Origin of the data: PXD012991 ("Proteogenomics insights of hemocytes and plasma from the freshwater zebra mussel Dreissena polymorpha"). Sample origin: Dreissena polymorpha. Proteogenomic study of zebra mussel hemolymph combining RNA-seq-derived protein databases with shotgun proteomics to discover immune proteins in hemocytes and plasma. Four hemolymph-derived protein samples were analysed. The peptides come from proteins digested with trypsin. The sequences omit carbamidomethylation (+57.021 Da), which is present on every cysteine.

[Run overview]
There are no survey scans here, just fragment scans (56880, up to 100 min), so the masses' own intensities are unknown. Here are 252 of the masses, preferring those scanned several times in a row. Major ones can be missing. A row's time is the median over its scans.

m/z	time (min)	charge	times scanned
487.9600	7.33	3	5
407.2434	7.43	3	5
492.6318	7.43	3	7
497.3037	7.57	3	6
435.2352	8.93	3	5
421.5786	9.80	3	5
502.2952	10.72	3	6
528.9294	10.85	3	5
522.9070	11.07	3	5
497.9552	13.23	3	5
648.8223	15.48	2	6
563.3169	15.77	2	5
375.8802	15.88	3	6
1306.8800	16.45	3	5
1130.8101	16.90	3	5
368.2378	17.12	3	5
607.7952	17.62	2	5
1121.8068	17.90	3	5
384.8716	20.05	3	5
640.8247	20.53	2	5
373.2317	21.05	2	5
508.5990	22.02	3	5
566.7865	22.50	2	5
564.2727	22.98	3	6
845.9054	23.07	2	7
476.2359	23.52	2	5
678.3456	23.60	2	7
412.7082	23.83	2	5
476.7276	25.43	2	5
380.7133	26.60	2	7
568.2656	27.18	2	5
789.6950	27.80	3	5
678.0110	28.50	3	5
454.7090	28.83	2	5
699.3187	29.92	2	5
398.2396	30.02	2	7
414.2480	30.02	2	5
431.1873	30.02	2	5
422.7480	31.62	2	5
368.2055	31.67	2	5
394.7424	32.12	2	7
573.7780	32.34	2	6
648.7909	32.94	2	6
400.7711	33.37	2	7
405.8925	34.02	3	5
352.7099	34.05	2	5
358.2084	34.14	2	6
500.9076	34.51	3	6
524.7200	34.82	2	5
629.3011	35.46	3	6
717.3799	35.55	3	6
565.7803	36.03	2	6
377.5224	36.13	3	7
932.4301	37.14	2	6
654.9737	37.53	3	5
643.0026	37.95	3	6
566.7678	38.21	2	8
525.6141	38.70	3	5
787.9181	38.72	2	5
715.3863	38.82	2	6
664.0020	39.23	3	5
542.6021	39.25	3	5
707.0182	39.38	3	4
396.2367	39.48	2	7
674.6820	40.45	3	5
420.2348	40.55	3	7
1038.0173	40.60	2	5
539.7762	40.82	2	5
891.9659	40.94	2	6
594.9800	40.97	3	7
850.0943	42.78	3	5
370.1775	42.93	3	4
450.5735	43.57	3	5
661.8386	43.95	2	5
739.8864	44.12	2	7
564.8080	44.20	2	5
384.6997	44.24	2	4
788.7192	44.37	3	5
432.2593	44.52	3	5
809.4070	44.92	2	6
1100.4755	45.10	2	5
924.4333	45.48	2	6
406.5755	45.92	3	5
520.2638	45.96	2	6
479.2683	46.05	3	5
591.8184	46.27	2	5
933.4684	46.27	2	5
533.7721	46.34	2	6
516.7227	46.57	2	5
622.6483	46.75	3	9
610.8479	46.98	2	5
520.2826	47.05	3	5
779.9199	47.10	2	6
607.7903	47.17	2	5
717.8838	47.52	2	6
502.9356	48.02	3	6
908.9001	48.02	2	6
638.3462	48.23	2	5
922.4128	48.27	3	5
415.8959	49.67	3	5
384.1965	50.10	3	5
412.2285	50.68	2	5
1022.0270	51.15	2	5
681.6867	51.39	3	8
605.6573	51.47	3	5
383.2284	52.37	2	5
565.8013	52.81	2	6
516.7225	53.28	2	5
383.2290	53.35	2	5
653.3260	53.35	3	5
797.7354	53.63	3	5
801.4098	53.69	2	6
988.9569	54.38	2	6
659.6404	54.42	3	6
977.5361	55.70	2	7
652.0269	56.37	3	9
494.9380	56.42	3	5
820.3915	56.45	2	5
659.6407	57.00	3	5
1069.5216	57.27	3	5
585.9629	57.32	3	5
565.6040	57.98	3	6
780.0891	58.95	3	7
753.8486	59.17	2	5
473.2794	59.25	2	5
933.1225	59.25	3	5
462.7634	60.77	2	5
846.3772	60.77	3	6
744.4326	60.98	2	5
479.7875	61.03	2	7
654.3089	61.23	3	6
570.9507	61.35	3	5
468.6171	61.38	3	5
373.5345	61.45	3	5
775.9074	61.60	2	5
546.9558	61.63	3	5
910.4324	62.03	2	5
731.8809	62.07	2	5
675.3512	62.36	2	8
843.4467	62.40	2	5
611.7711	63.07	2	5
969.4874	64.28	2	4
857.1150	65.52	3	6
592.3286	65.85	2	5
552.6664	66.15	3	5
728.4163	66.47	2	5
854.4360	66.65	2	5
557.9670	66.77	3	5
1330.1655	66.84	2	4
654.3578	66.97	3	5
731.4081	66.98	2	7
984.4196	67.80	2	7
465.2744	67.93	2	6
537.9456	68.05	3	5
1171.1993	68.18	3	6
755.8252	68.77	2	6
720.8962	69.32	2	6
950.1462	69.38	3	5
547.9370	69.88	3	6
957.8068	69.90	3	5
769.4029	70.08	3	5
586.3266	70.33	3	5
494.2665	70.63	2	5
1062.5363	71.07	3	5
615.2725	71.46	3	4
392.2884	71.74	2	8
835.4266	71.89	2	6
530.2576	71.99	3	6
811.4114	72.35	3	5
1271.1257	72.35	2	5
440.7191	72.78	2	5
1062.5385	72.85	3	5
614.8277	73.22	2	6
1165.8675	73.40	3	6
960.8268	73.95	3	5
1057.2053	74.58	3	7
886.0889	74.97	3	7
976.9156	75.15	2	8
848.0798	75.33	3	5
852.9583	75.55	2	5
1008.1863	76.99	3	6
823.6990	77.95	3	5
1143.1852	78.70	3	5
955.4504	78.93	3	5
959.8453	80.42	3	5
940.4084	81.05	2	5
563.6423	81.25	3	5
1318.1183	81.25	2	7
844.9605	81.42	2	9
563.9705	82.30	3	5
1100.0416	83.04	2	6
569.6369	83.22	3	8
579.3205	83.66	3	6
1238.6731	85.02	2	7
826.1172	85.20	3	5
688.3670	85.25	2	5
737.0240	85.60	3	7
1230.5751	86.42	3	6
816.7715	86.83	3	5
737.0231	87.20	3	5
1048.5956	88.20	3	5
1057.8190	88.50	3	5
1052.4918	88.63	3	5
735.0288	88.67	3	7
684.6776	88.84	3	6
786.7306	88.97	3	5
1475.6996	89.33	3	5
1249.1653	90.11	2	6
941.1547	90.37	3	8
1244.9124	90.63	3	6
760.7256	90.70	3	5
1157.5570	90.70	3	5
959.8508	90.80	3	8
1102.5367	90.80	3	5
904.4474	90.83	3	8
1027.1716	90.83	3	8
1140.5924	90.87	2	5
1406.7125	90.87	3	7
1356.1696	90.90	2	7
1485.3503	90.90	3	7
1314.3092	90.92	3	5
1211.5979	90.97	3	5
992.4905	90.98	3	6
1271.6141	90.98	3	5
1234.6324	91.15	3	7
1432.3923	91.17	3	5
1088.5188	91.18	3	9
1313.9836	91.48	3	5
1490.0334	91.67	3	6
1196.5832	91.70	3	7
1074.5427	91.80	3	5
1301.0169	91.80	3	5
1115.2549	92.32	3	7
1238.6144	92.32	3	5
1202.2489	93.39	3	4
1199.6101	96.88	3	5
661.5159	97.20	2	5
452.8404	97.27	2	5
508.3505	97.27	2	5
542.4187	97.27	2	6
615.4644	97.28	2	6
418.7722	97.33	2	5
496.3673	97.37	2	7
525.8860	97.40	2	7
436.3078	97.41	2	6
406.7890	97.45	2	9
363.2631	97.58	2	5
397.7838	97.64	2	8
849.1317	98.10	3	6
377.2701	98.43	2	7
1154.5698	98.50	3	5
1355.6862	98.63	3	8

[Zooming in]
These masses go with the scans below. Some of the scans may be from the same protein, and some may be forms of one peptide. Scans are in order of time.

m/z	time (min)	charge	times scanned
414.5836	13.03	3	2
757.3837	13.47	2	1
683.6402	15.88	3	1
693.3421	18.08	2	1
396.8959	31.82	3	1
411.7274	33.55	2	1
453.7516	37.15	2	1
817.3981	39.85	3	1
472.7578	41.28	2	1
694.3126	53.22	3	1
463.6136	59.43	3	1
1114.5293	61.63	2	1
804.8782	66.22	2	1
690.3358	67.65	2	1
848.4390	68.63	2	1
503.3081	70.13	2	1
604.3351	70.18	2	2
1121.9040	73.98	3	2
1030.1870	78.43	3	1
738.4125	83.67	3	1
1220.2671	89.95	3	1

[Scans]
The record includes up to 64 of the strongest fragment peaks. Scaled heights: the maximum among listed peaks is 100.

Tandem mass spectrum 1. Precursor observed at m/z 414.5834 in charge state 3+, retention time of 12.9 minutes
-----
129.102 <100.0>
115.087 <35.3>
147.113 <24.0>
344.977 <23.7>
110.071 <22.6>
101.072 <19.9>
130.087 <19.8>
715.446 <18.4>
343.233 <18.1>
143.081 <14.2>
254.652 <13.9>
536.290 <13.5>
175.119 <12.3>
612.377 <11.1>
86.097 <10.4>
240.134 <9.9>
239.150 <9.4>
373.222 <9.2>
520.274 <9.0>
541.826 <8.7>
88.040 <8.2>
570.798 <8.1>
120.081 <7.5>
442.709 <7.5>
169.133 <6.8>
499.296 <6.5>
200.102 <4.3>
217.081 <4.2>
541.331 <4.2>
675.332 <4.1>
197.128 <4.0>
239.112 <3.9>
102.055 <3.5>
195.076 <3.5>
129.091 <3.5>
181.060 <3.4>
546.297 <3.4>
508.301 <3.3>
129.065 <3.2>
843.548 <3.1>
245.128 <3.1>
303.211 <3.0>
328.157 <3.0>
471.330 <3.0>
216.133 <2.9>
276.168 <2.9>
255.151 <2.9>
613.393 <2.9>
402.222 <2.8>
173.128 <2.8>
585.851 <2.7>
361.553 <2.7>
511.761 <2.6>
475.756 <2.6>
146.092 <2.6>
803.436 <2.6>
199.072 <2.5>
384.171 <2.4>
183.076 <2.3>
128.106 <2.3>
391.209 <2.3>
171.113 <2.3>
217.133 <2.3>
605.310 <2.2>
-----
Fragment annotation:
| m/z | ion |
|---|---|
| 101.072 | imm. Q |
| 115.087 | a2 |
| 120.081 | imm. F |
| 129.102 | y1-H2O |
| 130.087 | y1-NH3 |
| 143.081 | b2 |
| 147.113 | y1 |
| 343.233 | y3 |
| 373.222 | KPF internal |
| 471.330 | y4 |
| 541.826 | y9-NH3^2 |
| 585.851 | y10^2 |
| 715.446 | y6 |
| 843.548 | y7 |
Plausible peptides: {"AAQQKPFKPVK": "99%"}
Source protein: phenylalanine--tRNA ligase (DPMN_177105, A0A9D4IIQ1)

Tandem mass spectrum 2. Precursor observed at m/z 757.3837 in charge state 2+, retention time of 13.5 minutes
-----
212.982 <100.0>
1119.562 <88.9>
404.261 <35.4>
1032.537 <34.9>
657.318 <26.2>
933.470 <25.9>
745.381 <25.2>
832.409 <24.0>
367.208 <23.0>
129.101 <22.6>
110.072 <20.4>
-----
Fragment annotation:
| m/z | ion |
|---|---|
| 110.072 | imm. H |
| 129.101 | y1-H2O |
| 404.261 | y3 |
| 657.318 | y12^2 |
| 745.381 | y6 |
| 832.409 | y7 |
| 933.470 | y8 |
| 1032.537 | y9 |
| 1119.562 | y10 |
Plausible peptides: {"TVGHSVTSPEDTRK": "99%"}
Source protein: Phosphomannomutase (DPMN_181014, A0A9D4I3B1)

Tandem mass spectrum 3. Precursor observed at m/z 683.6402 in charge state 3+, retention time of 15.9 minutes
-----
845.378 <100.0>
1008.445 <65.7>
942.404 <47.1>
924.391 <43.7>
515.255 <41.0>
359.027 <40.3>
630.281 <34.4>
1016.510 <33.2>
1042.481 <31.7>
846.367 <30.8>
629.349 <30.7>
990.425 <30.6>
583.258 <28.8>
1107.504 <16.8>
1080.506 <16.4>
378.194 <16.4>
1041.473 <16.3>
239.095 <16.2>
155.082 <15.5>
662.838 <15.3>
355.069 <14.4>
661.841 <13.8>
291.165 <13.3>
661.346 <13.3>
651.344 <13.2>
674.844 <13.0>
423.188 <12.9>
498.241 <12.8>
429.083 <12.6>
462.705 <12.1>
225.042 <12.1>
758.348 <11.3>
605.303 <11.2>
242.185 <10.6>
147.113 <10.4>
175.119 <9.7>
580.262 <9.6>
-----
Fragment annotation:
| m/z | ion |
|---|---|
| 147.113 | y1 |
| 155.082 | b2 |
| 291.165 | y3 |
| 378.194 | y4 |
| 423.188 | y8^2 |
| 462.705 | b10-H2O^2 |
| 515.255 | y5 |
| 583.258 | b5 |
| 630.281 | y6 |
| 758.348 | y7 |
| 845.378 | y8 |
| 924.391 | b10-H2O |
| 942.404 | b10 |
| 990.425 | y9-H2O |
| 1008.445 | y9 |
| 1041.473 | b11 |
| 1107.504 | y10 |
Plausible peptides: {"GPYQHGGSGTVYSQDHSGSK": "99%"}
Source protein: F5/8 type C domain-containing protein (DPMN_003957, A0A9D4MPW6)

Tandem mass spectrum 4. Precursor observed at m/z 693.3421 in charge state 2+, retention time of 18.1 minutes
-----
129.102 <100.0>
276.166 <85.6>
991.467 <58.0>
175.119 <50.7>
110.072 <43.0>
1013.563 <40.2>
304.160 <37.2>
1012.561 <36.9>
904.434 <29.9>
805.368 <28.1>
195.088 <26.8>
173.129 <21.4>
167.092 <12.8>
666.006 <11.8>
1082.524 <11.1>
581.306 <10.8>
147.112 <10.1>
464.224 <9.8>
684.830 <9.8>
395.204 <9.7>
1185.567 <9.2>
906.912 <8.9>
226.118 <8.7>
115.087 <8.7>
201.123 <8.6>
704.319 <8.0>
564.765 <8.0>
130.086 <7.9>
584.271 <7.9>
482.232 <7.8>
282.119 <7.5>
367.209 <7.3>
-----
Compared with scan 2, this peptide measures about 128.08 Da lighter. Moved by the same mass: scan 2's y7 to 704.319 (y6 here), y8 to 805.368 (y7 here), y9 to 904.434 (y8 here), y10 to 991.467 (y9 here).
Fragment annotation:
| m/z | ion |
|---|---|
| 110.072 | imm. H |
| 167.092 | GH-CO internal |
| 173.129 | a2 |
| 175.119 | y1 |
| 195.088 | GH internal |
| 201.123 | b2 |
| 276.166 | y2 |
| 282.119 | GHS internal |
| 367.209 | a4 |
| 395.204 | b4 |
| 464.224 | b5-H2O |
| 482.232 | b5 |
| 564.765 | y10^2 |
| 581.306 | b6 |
| 584.271 | y11-H2O^2 |
| 684.830 | precursor-NH3^2 |
| 704.319 | y6 |
| 805.368 | y7 |
| 904.434 | y8 |
| 991.467 | y9 |
Plausible peptides: {"TVGHSVTSPEDTR": "90%"}
Source protein: Phosphomannomutase (DPMN_181014, A0A9D4I3B1)

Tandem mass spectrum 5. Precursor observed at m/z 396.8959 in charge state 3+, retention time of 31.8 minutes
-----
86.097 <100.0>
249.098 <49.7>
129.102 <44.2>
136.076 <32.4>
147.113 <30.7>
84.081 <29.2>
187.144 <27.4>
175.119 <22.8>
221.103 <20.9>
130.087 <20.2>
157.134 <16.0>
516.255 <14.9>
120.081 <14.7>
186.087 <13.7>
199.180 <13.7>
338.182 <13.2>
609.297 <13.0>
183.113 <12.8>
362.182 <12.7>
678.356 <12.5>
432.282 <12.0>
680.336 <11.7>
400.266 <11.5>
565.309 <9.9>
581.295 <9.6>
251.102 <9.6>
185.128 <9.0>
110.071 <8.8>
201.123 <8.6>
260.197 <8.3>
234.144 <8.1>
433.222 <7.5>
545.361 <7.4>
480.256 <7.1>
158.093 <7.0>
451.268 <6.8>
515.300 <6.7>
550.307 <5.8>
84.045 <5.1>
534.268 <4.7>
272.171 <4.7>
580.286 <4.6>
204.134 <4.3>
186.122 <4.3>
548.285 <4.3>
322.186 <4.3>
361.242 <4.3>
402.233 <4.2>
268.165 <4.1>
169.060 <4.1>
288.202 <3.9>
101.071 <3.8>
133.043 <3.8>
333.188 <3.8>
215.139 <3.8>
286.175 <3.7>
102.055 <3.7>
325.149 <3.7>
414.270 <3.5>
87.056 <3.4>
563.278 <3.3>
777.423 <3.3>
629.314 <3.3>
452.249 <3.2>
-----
Fragment annotation:
| m/z | ion |
|---|---|
| 84.081 | imm. K-NH3 |
| 86.097 | imm. L/I |
| 87.056 | imm. N |
| 136.076 | imm. Y |
| 158.093 | y1-NH3 |
| 175.119 | y1 |
| 199.180 | a2 |
| 272.171 | y2 |
| 400.266 | y3 |
| 678.356 | y5 |
| 777.423 | y6 |
Plausible peptides: {"LIANVYDKPR": "99%"}
Source protein: Uncharacterized protein (DPMN_191617, A0A9D3Y5I0)

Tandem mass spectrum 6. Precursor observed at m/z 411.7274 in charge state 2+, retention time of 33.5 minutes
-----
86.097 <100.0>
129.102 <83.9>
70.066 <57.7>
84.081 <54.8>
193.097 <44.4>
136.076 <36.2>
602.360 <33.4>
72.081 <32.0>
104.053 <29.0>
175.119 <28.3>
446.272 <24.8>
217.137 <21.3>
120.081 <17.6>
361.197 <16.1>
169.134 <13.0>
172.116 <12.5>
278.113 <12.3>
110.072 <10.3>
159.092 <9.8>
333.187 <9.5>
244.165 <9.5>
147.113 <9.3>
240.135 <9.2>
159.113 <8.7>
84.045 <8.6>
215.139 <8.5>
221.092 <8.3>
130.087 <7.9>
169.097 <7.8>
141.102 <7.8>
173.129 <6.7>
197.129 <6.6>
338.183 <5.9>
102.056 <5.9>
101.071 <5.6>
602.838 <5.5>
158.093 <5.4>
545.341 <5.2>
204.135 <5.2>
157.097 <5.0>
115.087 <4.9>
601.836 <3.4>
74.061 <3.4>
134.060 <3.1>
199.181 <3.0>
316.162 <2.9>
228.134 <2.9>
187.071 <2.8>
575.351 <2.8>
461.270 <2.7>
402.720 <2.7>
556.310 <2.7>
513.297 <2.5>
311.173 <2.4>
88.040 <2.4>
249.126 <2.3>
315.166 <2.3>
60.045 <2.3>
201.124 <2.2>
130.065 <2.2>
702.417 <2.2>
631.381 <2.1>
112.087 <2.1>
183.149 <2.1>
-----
Fragment annotation:
| m/z | ion |
|---|---|
| 60.045 | imm. S |
| 72.081 | imm. V |
| 86.097 | imm. L/I |
| 112.087 | imm. R-NH3 |
| 129.102 | GV-CO internal |
| 136.076 | imm. Y |
| 157.097 | GV internal |
| 158.093 | y1-NH3 |
| 173.129 | IS-CO internal |
| 175.119 | y1 |
| 193.097 | a2 |
| 201.124 | IS internal |
| 221.092 | b2 |
| 278.113 | b3 |
| 316.162 | y3-NH3 |
| 333.187 | y3 |
| 402.720 | precursor-H2O^2 |
| 446.272 | y4 |
| 545.341 | y5 |
| 602.360 | y6 |
Plausible peptides: {"GYGVISAR": "98%"}
Source protein: F5/8 type C domain-containing protein (DPMN_003957, A0A9D4MPW6)

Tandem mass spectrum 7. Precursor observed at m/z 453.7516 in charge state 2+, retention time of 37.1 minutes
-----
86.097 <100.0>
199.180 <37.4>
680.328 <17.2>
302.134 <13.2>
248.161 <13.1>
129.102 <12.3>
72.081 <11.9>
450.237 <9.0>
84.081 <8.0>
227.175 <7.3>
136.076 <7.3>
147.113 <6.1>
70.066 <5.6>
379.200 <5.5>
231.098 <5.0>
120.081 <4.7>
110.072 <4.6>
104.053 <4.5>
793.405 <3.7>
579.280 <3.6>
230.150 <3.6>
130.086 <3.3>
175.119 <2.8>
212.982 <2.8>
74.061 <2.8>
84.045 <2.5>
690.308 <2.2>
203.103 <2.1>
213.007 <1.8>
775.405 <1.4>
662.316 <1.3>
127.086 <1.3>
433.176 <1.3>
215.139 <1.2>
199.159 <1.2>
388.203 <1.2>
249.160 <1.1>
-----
Fragment annotation:
| m/z | ion |
|---|---|
| 74.061 | imm. T |
| 84.045 | imm. E-H2O |
| 84.081 | imm. K-NH3 |
| 86.097 | imm. L/I |
| 104.053 | imm. M |
| 129.102 | y1-H2O |
| 130.086 | y1-NH3 |
| 147.113 | y1 |
| 199.180 | a2 |
| 203.103 | TE-CO internal |
| 215.139 | LT internal |
| 227.175 | b2 |
| 230.150 | y2-H2O |
| 231.098 | TE internal |
| 248.161 | y2 |
| 302.134 | TEA internal |
| 379.200 | y3 |
| 388.203 | y7-H2O^2 |
| 433.176 | TEAM internal |
| 450.237 | y4 |
| 579.280 | y5 |
| 662.316 | y6-H2O |
| 680.328 | y6 |
| 775.405 | y7-H2O |
| 793.405 | y7 |
Plausible peptides: {"LLTEAMTK": "99%"}
Source protein: Band 7 domain-containing protein (DPMN_143066, A0A9D4JLC7)

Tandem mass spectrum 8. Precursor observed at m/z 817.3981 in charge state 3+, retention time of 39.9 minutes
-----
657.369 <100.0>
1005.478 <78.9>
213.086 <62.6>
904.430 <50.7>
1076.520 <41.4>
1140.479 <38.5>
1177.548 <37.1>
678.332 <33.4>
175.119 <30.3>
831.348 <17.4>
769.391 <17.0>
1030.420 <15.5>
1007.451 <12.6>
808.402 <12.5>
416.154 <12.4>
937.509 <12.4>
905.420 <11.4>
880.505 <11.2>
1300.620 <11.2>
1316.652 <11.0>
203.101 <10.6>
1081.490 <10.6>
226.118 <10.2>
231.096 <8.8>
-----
Fragment annotation:
| m/z | ion |
|---|---|
| 175.119 | y1 |
| 203.101 | TT internal |
| 657.369 | y6 |
| 678.332 | b13-H2O^2 |
| 904.430 | y8 |
| 937.509 | b9 |
| 1005.478 | y9 |
| 1076.520 | y10 |
| 1081.490 | b21^2 |
| 1177.548 | y11 |
Plausible peptides: {"KPLDQQGLGM[+15.9949]STTATSCPASNLR via the M+1 peak": "90%"}
Source protein: F5/8 type C domain-containing protein (DPMN_003957, A0A9D4MPW6)

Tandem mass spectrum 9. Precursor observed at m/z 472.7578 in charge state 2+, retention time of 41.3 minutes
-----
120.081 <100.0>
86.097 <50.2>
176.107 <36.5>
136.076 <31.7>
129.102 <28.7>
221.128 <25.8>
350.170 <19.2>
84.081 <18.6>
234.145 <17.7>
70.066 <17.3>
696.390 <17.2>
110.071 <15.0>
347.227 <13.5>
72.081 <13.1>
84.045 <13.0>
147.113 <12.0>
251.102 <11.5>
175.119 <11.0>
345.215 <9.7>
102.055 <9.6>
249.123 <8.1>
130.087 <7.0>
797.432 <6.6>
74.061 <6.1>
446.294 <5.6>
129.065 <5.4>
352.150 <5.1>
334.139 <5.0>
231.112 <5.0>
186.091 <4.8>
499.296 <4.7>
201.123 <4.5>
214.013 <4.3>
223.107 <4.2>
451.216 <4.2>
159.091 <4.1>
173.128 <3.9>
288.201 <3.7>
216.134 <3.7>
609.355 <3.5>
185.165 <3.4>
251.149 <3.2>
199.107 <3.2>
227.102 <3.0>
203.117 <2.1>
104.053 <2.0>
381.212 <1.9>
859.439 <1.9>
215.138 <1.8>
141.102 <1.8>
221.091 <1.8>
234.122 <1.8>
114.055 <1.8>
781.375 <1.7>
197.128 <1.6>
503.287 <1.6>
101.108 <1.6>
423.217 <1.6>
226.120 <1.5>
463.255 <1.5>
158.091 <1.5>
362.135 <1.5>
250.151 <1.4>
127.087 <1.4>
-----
Fragment annotation:
| m/z | ion |
|---|---|
| 72.081 | imm. V |
| 74.061 | imm. T |
| 84.081 | imm. K-NH3 |
| 86.097 | imm. L/I |
| 101.108 | imm. K |
| 120.081 | imm. F |
| 129.102 | y1-H2O |
| 130.087 | y1-NH3 |
| 136.076 | imm. Y |
| 147.113 | y1 |
| 173.128 | IS-CO internal |
| 201.123 | IS internal |
| 215.138 | y4-NH3^2 |
| 216.134 | y2-H2O |
| 221.128 | a2 |
| 223.107 | SY-CO internal |
| 231.112 | b2-H2O |
| 234.145 | y2 |
| 249.123 | b2 |
| 251.102 | SY internal |
| 334.139 | TSY-H2O internal |
| 347.227 | y3 |
| 350.170 | SYV internal |
| 352.150 | TSY internal |
| 446.294 | y4 |
| 451.216 | TSYV internal |
| 463.255 | SYVI internal |
| 609.355 | y5 |
| 696.390 | y6 |
| 797.432 | y7 |
Plausible peptides: {"FTSYVISK": "99%"}
Source protein: phenylalanine--tRNA ligase (DPMN_177105, A0A9D4IIQ1)

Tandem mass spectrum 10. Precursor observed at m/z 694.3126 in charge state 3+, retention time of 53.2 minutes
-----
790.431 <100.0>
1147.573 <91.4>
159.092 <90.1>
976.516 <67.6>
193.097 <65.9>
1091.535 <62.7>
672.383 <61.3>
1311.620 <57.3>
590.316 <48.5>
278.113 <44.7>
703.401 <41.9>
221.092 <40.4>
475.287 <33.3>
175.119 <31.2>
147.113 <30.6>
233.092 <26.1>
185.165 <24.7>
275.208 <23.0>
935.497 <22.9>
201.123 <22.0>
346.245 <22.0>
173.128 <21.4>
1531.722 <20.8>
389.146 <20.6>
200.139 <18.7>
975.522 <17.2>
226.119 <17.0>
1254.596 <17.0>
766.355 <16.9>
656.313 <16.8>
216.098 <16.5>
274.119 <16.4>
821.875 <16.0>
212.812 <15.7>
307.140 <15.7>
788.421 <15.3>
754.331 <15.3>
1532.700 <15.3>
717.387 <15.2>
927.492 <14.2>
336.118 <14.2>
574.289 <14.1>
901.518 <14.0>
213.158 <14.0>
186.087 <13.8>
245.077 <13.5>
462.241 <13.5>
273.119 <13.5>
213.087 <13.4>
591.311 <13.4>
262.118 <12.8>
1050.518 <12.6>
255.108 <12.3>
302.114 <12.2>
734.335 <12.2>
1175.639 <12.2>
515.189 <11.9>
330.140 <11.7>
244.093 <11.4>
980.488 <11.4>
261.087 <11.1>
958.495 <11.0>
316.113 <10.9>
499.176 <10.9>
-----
Fragment annotation:
| m/z | ion |
|---|---|
| 147.113 | y1 |
| 159.092 | imm. W |
| 173.128 | SL-CO internal |
| 186.087 | QG internal |
| 193.097 | GY-CO internal |
| 200.139 | AK internal |
| 201.123 | SL internal |
| 216.098 | SQ internal |
| 221.092 | GY internal |
| 245.077 | DE internal |
| 255.108 | GSQ-H2O internal |
| 273.119 | GSQ internal |
| 274.119 | WS internal |
| 275.208 | y2 |
| 278.113 | b3 |
| 302.114 | DW internal |
| 316.113 | DEA internal |
| 330.140 | GSQG internal |
| 336.118 | GYD internal |
| 346.245 | y3 |
| 389.146 | DWS internal |
| 475.287 | y4 |
| 590.316 | y5 |
| 656.313 | y11^2 |
| 703.401 | y6 |
| 766.355 | y13^2 |
| 790.431 | y7 |
| 821.875 | y14-NH3^2 |
| 958.495 | y8-H2O |
| 976.516 | y8 |
| 1091.535 | y9 |
| 1254.596 | y10 |
| 1311.620 | y11 |
| 1531.722 | y13 |
Plausible peptides: {"GGYGSQGYGYDWSLDEAKK": "99%"}
Source protein: phenylalanine--tRNA ligase (DPMN_177105, A0A9D4IIQ1)

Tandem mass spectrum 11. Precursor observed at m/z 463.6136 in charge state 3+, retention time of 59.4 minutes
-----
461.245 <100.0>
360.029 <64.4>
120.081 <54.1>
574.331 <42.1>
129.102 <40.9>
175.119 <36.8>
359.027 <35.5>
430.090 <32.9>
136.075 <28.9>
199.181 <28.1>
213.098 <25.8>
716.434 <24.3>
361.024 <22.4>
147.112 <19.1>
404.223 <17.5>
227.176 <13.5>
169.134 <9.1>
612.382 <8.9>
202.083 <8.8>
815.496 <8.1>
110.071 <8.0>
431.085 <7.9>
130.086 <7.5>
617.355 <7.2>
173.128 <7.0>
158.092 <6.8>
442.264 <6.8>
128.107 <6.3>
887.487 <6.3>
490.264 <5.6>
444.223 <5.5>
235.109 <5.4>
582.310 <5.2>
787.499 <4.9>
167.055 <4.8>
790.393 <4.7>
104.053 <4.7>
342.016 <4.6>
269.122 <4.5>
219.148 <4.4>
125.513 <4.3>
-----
Fragment annotation:
| m/z | ion |
|---|---|
| 120.081 | imm. F |
| 158.092 | y1-NH3 |
| 175.119 | y1 |
| 199.181 | a2 |
| 227.176 | b2 |
| 404.223 | y4 |
| 442.264 | KDVV internal |
| 444.223 | y5-NH3 |
| 461.245 | y5 |
| 490.264 | FKDV internal |
| 574.331 | y6 |
| 617.355 | b5 |
| 716.434 | b6 |
| 815.496 | b7 |
| 887.487 | y9 |
Plausible peptides: {"LLFKDVVIGGTAR": "99%"}
Source protein: F5/8 type C domain-containing protein (DPMN_003957, A0A9D4MPW6)

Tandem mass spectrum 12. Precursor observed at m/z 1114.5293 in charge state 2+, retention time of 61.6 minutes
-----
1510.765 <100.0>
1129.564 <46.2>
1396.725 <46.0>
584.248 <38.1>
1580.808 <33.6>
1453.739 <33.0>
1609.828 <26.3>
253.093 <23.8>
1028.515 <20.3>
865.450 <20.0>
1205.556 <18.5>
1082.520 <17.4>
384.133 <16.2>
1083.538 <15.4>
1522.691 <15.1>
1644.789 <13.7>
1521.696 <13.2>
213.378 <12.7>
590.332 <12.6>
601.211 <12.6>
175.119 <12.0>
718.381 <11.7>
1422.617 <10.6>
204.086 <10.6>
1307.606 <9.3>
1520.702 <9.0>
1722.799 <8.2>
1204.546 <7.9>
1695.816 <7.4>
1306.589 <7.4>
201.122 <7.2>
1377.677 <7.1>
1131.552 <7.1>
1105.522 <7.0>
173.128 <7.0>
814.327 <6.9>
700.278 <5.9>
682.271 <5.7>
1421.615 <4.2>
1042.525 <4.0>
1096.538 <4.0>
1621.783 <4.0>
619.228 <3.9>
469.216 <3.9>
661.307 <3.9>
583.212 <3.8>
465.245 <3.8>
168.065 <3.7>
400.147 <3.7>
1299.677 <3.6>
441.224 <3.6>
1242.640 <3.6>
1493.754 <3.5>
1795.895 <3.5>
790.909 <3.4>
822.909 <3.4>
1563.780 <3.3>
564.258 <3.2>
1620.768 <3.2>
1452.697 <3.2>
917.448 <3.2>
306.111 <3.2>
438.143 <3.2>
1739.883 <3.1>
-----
Fragment annotation:
| m/z | ion |
|---|---|
| 175.119 | y1 |
| 590.332 | y5 |
| 601.211 | b8-H2O |
| 619.228 | b8 |
| 700.278 | b9-H2O |
| 718.381 | y6 |
| 814.327 | b11-H2O |
| 865.450 | y7 |
| 1028.515 | y8 |
| 1105.522 | precursor-H2O^2 |
| 1129.564 | y9 |
| 1242.640 | y10 |
| 1299.677 | y11 |
| 1396.725 | y12 |
| 1453.739 | y13 |
| 1493.754 | y14-NH3 |
| 1510.765 | y14 |
| 1609.828 | y15 |
| 1795.895 | y17 |
Plausible peptides: {"GGSSGSGEVGGPGITYFQSNTIR": "99%"}
Source protein: F5/8 type C domain-containing protein (DPMN_003957, A0A9D4MPW6)
Another precursor seems to contribute: SM[+15.9949]ASITVVDTPGFQNPATCGR, 2+, precursor 1113.02. Ions: b3 306.111, y5 564.258, y6 661.307, y11 1204.546

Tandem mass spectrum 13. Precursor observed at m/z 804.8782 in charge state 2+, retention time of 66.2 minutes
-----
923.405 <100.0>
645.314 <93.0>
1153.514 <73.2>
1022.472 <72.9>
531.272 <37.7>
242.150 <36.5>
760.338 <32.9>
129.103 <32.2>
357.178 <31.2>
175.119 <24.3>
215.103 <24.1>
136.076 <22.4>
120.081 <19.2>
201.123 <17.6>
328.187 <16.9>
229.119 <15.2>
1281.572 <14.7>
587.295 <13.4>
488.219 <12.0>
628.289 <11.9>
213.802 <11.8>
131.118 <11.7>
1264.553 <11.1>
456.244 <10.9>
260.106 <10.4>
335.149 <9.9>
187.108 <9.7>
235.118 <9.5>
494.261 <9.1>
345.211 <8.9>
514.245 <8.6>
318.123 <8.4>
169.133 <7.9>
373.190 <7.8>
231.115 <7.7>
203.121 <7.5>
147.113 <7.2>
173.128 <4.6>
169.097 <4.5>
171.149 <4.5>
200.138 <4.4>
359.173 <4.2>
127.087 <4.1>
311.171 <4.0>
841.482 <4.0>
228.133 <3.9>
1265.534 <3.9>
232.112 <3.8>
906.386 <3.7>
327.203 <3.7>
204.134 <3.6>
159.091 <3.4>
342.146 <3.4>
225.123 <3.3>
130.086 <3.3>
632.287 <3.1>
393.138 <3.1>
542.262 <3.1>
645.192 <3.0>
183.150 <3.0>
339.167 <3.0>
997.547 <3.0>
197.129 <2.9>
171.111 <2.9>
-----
Fragment annotation:
| m/z | ion |
|---|---|
| 136.076 | imm. Y |
| 169.133 | PV-CO internal |
| 175.119 | y1 |
| 187.108 | a2 |
| 197.129 | PV internal |
| 201.123 | DL-CO internal |
| 203.121 | MV-CO internal |
| 215.103 | b2 |
| 229.119 | DL internal |
| 231.115 | MV internal |
| 232.112 | QM-CO internal |
| 242.150 | LQ internal |
| 260.106 | QM internal |
| 311.171 | NPV internal |
| 318.123 | y2-NH3 |
| 328.187 | b3 |
| 335.149 | y2 |
| 357.178 | DLQ internal |
| 359.173 | QMV internal |
| 373.190 | LQM internal |
| 393.138 | YDN internal |
| 456.244 | b4 |
| 488.219 | DLQM internal |
| 514.245 | y4-NH3 |
| 531.272 | y4 |
| 628.289 | y5-NH3 |
| 632.287 | y10-H2O^2 |
| 645.314 | y5 |
| 760.338 | y6 |
| 906.386 | y7-NH3 |
| 923.405 | y7 |
| 1022.472 | y8 |
| 1153.514 | y9 |
| 1264.553 | y10-NH3 |
| 1281.572 | y10 |
Plausible peptides: {"VDLQMVYDNPVCR": "99%"}
Source protein: phenylalanine--tRNA ligase (DPMN_177105, A0A9D4IIQ1)

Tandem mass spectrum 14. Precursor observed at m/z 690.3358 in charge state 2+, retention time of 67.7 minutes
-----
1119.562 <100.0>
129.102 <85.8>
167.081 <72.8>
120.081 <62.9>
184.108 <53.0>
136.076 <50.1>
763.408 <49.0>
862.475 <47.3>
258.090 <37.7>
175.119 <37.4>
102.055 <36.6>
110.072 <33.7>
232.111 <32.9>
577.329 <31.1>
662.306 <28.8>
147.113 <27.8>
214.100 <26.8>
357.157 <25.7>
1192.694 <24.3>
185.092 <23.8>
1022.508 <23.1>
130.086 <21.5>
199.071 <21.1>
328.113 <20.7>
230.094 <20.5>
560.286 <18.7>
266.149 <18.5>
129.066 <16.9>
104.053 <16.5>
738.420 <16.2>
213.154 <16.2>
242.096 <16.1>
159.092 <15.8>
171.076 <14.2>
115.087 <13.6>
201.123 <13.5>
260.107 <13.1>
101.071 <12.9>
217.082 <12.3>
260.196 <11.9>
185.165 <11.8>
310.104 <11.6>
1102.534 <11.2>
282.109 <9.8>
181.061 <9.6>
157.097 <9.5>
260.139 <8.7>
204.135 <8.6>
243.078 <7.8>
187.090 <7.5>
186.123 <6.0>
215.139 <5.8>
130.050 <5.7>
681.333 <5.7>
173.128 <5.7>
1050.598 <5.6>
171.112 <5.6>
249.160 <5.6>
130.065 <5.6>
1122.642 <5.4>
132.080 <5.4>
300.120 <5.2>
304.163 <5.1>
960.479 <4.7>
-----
Fragment annotation:
| m/z | ion |
|---|---|
| 101.071 | a1 |
| 104.053 | imm. M |
| 159.092 | imm. W |
| 175.119 | y1 |
| 232.111 | a2 |
| 242.096 | b2-H2O |
| 243.078 | b2-NH3 |
| 260.107 | b2 |
| 357.157 | b3 |
| 560.286 | y9^2 |
| 577.329 | y5 |
| 763.408 | y6 |
| 862.475 | y7 |
| 1022.508 | y8 |
| 1102.534 | y9-NH3 |
| 1119.562 | y9 |
Plausible peptides: {"QMPCVWSTLTR via the M+1 peak": "99%"}
Source protein: Uncharacterized protein (DPMN_134400, A0A9D4FXA6)

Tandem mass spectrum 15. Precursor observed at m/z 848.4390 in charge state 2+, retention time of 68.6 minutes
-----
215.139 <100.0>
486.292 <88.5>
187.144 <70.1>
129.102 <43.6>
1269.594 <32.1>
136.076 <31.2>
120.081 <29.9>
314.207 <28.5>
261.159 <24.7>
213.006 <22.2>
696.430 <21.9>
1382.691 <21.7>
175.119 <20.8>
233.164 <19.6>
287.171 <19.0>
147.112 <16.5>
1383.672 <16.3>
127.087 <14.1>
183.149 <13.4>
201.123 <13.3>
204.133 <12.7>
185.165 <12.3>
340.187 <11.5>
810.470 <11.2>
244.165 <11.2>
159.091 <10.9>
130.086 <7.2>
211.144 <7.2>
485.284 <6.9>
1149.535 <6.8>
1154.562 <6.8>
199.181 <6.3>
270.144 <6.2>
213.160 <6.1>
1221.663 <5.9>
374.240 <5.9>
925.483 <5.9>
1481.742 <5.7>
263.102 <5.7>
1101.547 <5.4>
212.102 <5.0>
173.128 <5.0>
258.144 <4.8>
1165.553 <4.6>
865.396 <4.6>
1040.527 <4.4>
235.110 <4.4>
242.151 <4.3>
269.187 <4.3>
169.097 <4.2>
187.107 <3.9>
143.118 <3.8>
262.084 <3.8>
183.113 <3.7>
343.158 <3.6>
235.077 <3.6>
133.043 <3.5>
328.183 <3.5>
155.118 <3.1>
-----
Fragment annotation:
| m/z | ion |
|---|---|
| 129.102 | y1-H2O |
| 130.086 | y1-NH3 |
| 147.112 | y1 |
| 183.149 | PL-CO internal |
| 185.165 | LV-CO internal |
| 187.144 | a2 |
| 211.144 | PL internal |
| 212.102 | NP internal |
| 213.160 | LV internal |
| 215.139 | b2 |
| 258.144 | y2-H2O |
| 314.207 | b3 |
| 328.183 | VID internal |
| 340.187 | PLE internal |
| 343.158 | IDN internal |
| 486.292 | y4 |
| 696.430 | y6 |
| 810.470 | y7 |
| 1040.527 | y9 |
| 1154.562 | y10 |
| 1269.594 | y11 |
| 1382.691 | y12 |
| 1481.742 | y13 |
Plausible peptides: {"TLVIDNDDNPLPLEK": "90%"}
Source protein: F5/8 type C domain-containing protein (DPMN_003957, A0A9D4MPW6)

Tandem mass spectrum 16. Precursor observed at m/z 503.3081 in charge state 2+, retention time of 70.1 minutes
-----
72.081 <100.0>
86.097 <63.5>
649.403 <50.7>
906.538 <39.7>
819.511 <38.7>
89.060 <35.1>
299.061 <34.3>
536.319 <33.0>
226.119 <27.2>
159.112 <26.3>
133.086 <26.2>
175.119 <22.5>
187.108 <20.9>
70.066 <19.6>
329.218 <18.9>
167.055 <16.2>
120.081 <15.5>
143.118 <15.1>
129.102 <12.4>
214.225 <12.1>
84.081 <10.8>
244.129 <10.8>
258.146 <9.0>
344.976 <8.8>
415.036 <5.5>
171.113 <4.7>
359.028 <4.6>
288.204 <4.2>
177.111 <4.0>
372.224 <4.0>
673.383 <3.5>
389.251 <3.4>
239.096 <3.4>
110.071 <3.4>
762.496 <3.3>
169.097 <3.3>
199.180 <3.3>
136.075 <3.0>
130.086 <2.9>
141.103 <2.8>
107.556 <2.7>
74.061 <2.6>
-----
Fragment annotation: -
Plausible peptides: no peptide assigned

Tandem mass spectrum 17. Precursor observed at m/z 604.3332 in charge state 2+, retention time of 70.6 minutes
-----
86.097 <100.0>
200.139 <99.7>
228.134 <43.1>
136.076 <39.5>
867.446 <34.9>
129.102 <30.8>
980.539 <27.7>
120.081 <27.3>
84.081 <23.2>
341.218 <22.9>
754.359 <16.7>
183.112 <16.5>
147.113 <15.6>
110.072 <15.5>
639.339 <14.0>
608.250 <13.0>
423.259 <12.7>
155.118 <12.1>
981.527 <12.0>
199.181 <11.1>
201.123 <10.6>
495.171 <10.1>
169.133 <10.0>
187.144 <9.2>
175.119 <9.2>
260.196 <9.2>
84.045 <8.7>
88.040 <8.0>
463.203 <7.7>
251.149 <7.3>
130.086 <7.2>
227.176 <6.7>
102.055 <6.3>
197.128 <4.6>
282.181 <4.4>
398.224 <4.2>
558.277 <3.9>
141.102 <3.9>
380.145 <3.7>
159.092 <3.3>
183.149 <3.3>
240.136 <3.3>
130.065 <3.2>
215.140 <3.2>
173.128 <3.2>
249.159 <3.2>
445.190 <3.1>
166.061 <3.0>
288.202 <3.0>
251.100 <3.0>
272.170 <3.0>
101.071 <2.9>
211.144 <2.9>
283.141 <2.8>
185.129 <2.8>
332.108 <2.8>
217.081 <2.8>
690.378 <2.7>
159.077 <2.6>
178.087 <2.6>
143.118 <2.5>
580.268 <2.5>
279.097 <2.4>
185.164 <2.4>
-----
Fragment annotation:
| m/z | ion |
|---|---|
| 84.081 | imm. K-NH3 |
| 86.097 | imm. L/I |
| 88.040 | imm. D |
| 129.102 | y1-H2O |
| 130.086 | y1-NH3 |
| 136.076 | imm. Y |
| 147.113 | y1 |
| 199.181 | LI-CO internal |
| 200.139 | a2 |
| 217.081 | DT internal |
| 227.176 | LI internal |
| 228.134 | b2 |
| 260.196 | y2 |
| 279.097 | DY internal |
| 332.108 | DTD internal |
| 341.218 | b3 |
| 380.145 | TDY internal |
| 423.259 | y3 |
| 445.190 | IDTD internal |
| 495.171 | DTDY internal |
| 639.339 | y5 |
| 754.359 | y6 |
| 867.446 | y7 |
| 980.539 | y8 |
Plausible peptides: {"NLIIDTDYLK": "99%"}
Source protein: F5/8 type C domain-containing protein (DPMN_003957, A0A9D4MPW6)

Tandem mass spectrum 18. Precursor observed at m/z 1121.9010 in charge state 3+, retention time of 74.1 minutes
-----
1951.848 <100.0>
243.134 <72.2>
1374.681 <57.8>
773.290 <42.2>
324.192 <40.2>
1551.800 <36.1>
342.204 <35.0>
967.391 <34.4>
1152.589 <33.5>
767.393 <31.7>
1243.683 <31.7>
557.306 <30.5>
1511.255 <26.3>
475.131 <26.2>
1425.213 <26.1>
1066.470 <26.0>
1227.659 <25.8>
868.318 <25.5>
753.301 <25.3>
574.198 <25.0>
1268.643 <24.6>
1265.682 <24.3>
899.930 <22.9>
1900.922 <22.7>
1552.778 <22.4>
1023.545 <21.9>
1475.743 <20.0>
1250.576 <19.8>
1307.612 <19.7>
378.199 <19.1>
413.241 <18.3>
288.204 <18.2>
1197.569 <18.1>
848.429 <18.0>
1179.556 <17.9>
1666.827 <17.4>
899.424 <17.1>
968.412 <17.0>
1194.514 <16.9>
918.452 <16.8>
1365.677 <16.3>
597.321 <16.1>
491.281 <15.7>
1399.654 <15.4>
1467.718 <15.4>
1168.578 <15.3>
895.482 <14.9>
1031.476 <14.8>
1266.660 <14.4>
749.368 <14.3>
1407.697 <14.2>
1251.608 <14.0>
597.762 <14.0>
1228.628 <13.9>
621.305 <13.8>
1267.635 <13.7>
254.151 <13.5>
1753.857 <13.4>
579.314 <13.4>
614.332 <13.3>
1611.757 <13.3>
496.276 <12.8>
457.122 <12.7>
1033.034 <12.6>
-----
Fragment annotation: -
Plausible peptides: unknown
A peptide near this m/z would explain some peaks: EIVATTPDTVAHQVFSNNTAIEQKFELSGSK, 3+, precursor 1121.24. Ions: b2 243.134, b3 342.204, y4 378.199, b4 413.241, y5 491.281, y7 767.393, y9 1023.545, y10 1152.589, y11 1265.682, y14 1551.800

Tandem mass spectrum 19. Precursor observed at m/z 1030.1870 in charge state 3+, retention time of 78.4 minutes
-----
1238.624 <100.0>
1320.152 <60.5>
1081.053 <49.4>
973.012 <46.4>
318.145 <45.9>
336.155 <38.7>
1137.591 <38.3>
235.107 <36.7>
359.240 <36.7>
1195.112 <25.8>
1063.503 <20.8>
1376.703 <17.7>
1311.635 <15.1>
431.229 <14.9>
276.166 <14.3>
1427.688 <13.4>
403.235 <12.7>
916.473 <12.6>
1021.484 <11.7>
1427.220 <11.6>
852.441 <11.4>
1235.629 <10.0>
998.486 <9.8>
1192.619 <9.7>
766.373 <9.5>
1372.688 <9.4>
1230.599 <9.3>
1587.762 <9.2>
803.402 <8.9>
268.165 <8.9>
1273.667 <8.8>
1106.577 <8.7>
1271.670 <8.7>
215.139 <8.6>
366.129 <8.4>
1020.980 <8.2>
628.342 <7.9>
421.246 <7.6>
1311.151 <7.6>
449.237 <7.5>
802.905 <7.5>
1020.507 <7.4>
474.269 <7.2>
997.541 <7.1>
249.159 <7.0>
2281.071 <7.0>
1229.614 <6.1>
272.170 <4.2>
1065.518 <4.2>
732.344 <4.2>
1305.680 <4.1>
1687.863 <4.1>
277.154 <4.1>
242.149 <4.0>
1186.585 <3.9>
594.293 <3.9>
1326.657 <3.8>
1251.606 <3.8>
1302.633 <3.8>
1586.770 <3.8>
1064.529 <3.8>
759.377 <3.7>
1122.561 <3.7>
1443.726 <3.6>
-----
Fragment annotation:
| m/z | ion |
|---|---|
| 215.139 | TL internal |
| 235.107 | b2 |
| 242.149 | LQ internal |
| 249.159 | LY-CO internal |
| 277.154 | LY internal |
| 318.145 | b3-H2O |
| 336.155 | b3 |
| 359.240 | y3 |
| 366.129 | YSD internal |
| 421.246 | a4 |
| 431.229 | b4-H2O |
| 449.237 | b4 |
| 474.269 | y4 |
| 594.293 | b5-H2O |
| 766.373 | y6 |
| 802.905 | y14^2 |
| 803.402 | y14^2+i |
| 852.441 | y15^2 |
| 916.473 | y16^2 |
| 973.012 | y17^2 |
| 1063.503 | y9 |
| 1081.053 | y19^2 |
| 1137.591 | y20^2 |
| 1186.585 | y21-NH3^2 |
| 1195.112 | y21^2 |
| 1229.614 | y22-H2O^2 |
| 1238.624 | y22^2 |
| 1311.151 | y23-H2O^2 |
| 1311.635 | y23-NH3^2 |
| 1320.152 | y23^2 |
| 1376.703 | y24^2 |
| 1427.220 | y25^2 |
| 1587.762 | y14-NH3 |
Plausible peptides: {"YATLYSDITDLQVSNIARPAEYEDAIR via the M+1 peak": "99%"}
Source protein: Band 7 domain-containing protein (DPMN_143066, A0A9D4JLC7)

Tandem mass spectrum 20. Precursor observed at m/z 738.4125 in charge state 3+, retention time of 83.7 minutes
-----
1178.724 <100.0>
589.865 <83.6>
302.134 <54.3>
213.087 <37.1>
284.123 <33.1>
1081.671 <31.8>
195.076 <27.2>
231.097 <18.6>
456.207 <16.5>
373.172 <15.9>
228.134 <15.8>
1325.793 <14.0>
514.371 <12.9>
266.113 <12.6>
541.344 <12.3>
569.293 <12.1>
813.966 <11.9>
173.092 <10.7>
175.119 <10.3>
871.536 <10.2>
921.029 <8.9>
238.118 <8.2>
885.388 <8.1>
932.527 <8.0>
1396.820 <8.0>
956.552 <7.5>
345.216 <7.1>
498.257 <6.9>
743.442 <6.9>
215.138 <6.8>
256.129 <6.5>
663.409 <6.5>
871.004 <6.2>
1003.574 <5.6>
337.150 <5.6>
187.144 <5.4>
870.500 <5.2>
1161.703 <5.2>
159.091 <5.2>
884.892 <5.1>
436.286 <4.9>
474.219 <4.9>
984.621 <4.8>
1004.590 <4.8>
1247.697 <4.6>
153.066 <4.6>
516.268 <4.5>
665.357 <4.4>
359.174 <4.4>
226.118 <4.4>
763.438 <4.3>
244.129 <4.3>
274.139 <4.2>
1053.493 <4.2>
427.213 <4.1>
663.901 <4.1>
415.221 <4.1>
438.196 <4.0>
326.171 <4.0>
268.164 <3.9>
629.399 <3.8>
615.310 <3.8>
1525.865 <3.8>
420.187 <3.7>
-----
Fragment annotation: -
Plausible peptides: none found

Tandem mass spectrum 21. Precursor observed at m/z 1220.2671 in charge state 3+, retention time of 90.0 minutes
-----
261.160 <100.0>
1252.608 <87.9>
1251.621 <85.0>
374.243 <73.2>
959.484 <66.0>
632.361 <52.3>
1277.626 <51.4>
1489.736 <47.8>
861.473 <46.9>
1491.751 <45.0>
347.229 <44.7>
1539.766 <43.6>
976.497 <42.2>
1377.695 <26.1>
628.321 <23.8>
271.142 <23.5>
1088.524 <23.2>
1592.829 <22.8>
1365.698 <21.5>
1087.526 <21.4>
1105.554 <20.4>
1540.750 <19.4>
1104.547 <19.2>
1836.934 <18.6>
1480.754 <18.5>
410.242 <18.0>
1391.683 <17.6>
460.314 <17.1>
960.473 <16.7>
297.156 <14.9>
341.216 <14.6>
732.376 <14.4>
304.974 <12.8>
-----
Fragment annotation:
| m/z | ion |
|---|---|
| 261.160 | b2 |
| 297.156 | PQA internal |
| 341.216 | IVQ internal |
| 347.229 | y3 |
| 374.243 | b3 |
| 410.242 | PQAL internal |
| 460.314 | y4 |
| 632.361 | y6 |
| 861.473 | y8 |
| 959.484 | b8 |
| 976.497 | y9 |
| 1087.526 | y10-NH3 |
| 1088.524 | y10-NH3+i |
| 1104.547 | y10 |
| 1105.554 | y10+i |
| 1251.621 | y11 |
| 1592.829 | y14 |
Plausible peptides: {"LFIVQDQDPQALSMSFDELN[+0.9840]LFQDTQGDLVTK via the M+2 peak": "40%", "LFIVQDQDPQALSMSFDELNLFQ[+0.9840]DTQGDLVTK via the M+2 peak": "25%", "LFIVQDQDPQALSMSFDELNLFQDTQGDLVTK via the M+3 peak": "25%"}
A deamidated peptide is hard to tell from a heavier isotope of the unmodified one.
Source protein: TBC1 domain family member 15 (DPMN_040920, A0A9D4CYG3)

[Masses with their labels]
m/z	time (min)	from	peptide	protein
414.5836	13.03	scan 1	AAQQKPFKPVK	phenylalanine--tRNA ligase (A0A9D4IIQ1)
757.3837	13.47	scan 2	TVGHSVTSPEDTRK	Phosphomannomutase (A0A9D4I3B1)
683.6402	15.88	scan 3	GPYQHGGSGTVYSQDHSGSK	F5/8 type C domain-containing protein (A0A9D4MPW6)
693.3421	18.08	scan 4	TVGHSVTSPEDTR	Phosphomannomutase (A0A9D4I3B1)
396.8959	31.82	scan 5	LIANVYDKPR	Uncharacterized protein (A0A9D3Y5I0)
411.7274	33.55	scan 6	GYGVISAR	F5/8 type C domain-containing protein (A0A9D4MPW6)
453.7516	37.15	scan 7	LLTEAMTK	Band 7 domain-containing protein (A0A9D4JLC7)
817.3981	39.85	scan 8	KPLDQQGLGM[+15.9949]STTATSCPASNLR via the M+1 peak	F5/8 type C domain-containing protein (A0A9D4MPW6)
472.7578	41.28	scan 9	FTSYVISK	phenylalanine--tRNA ligase (A0A9D4IIQ1)
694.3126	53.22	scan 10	GGYGSQGYGYDWSLDEAKK	phenylalanine--tRNA ligase (A0A9D4IIQ1)
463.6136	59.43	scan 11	LLFKDVVIGGTAR	F5/8 type C domain-containing protein (A0A9D4MPW6)
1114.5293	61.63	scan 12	GGSSGSGEVGGPGITYFQSNTIR	F5/8 type C domain-containing protein (A0A9D4MPW6)
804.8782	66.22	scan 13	VDLQMVYDNPVCR	phenylalanine--tRNA ligase (A0A9D4IIQ1)
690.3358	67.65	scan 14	QMPCVWSTLTR via the M+1 peak	Uncharacterized protein (A0A9D4FXA6)
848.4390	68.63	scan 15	TLVIDNDDNPLPLEK	F5/8 type C domain-containing protein (A0A9D4MPW6)
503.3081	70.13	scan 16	not assigned	-
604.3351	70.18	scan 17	NLIIDTDYLK	F5/8 type C domain-containing protein (A0A9D4MPW6)
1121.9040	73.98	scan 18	not assigned	-
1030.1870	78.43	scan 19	YATLYSDITDLQVSNIARPAEYEDAIR via the M+1 peak	Band 7 domain-containing protein (A0A9D4JLC7)
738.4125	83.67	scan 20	not assigned	-
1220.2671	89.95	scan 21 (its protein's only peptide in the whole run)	LFIVQDQDPQALSMSFDELN[+0.9840]LFQDTQGDLVTK via the M+2 peak (uncertain)	TBC1 domain family member 15 (A0A9D4CYG3) (rests on one peptide)

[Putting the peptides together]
- Scans 1, 9, 10 and 13: 4 peptides of phenylalanine--tRNA ligase (DPMN_177105, A0A9D4IIQ1). These scans cover residues 2-9, 135-153, 171-181 and 314-326 of its 329 residues.
- Scans 2 and 4: 2 peptides of Phosphomannomutase (DPMN_181014, A0A9D4I3B1). These scans cover residues 226-239 of its 250 residues.
- Scans 3, 6, 8, 11, 12, 15 and 17: 7 peptides of F5/8 type C domain-containing protein (DPMN_003957, A0A9D4MPW6). These scans cover residues 95-102, 967-979, 1164-1186, 1312-1334, 1420-1429, 2452-2466 and 4732-4751 of its 4935 residues.
- Scans 7 and 19: 2 peptides of Band 7 domain-containing protein (DPMN_143066, A0A9D4JLC7). These scans cover residues 143-169 and 188-195 of its 285 residues.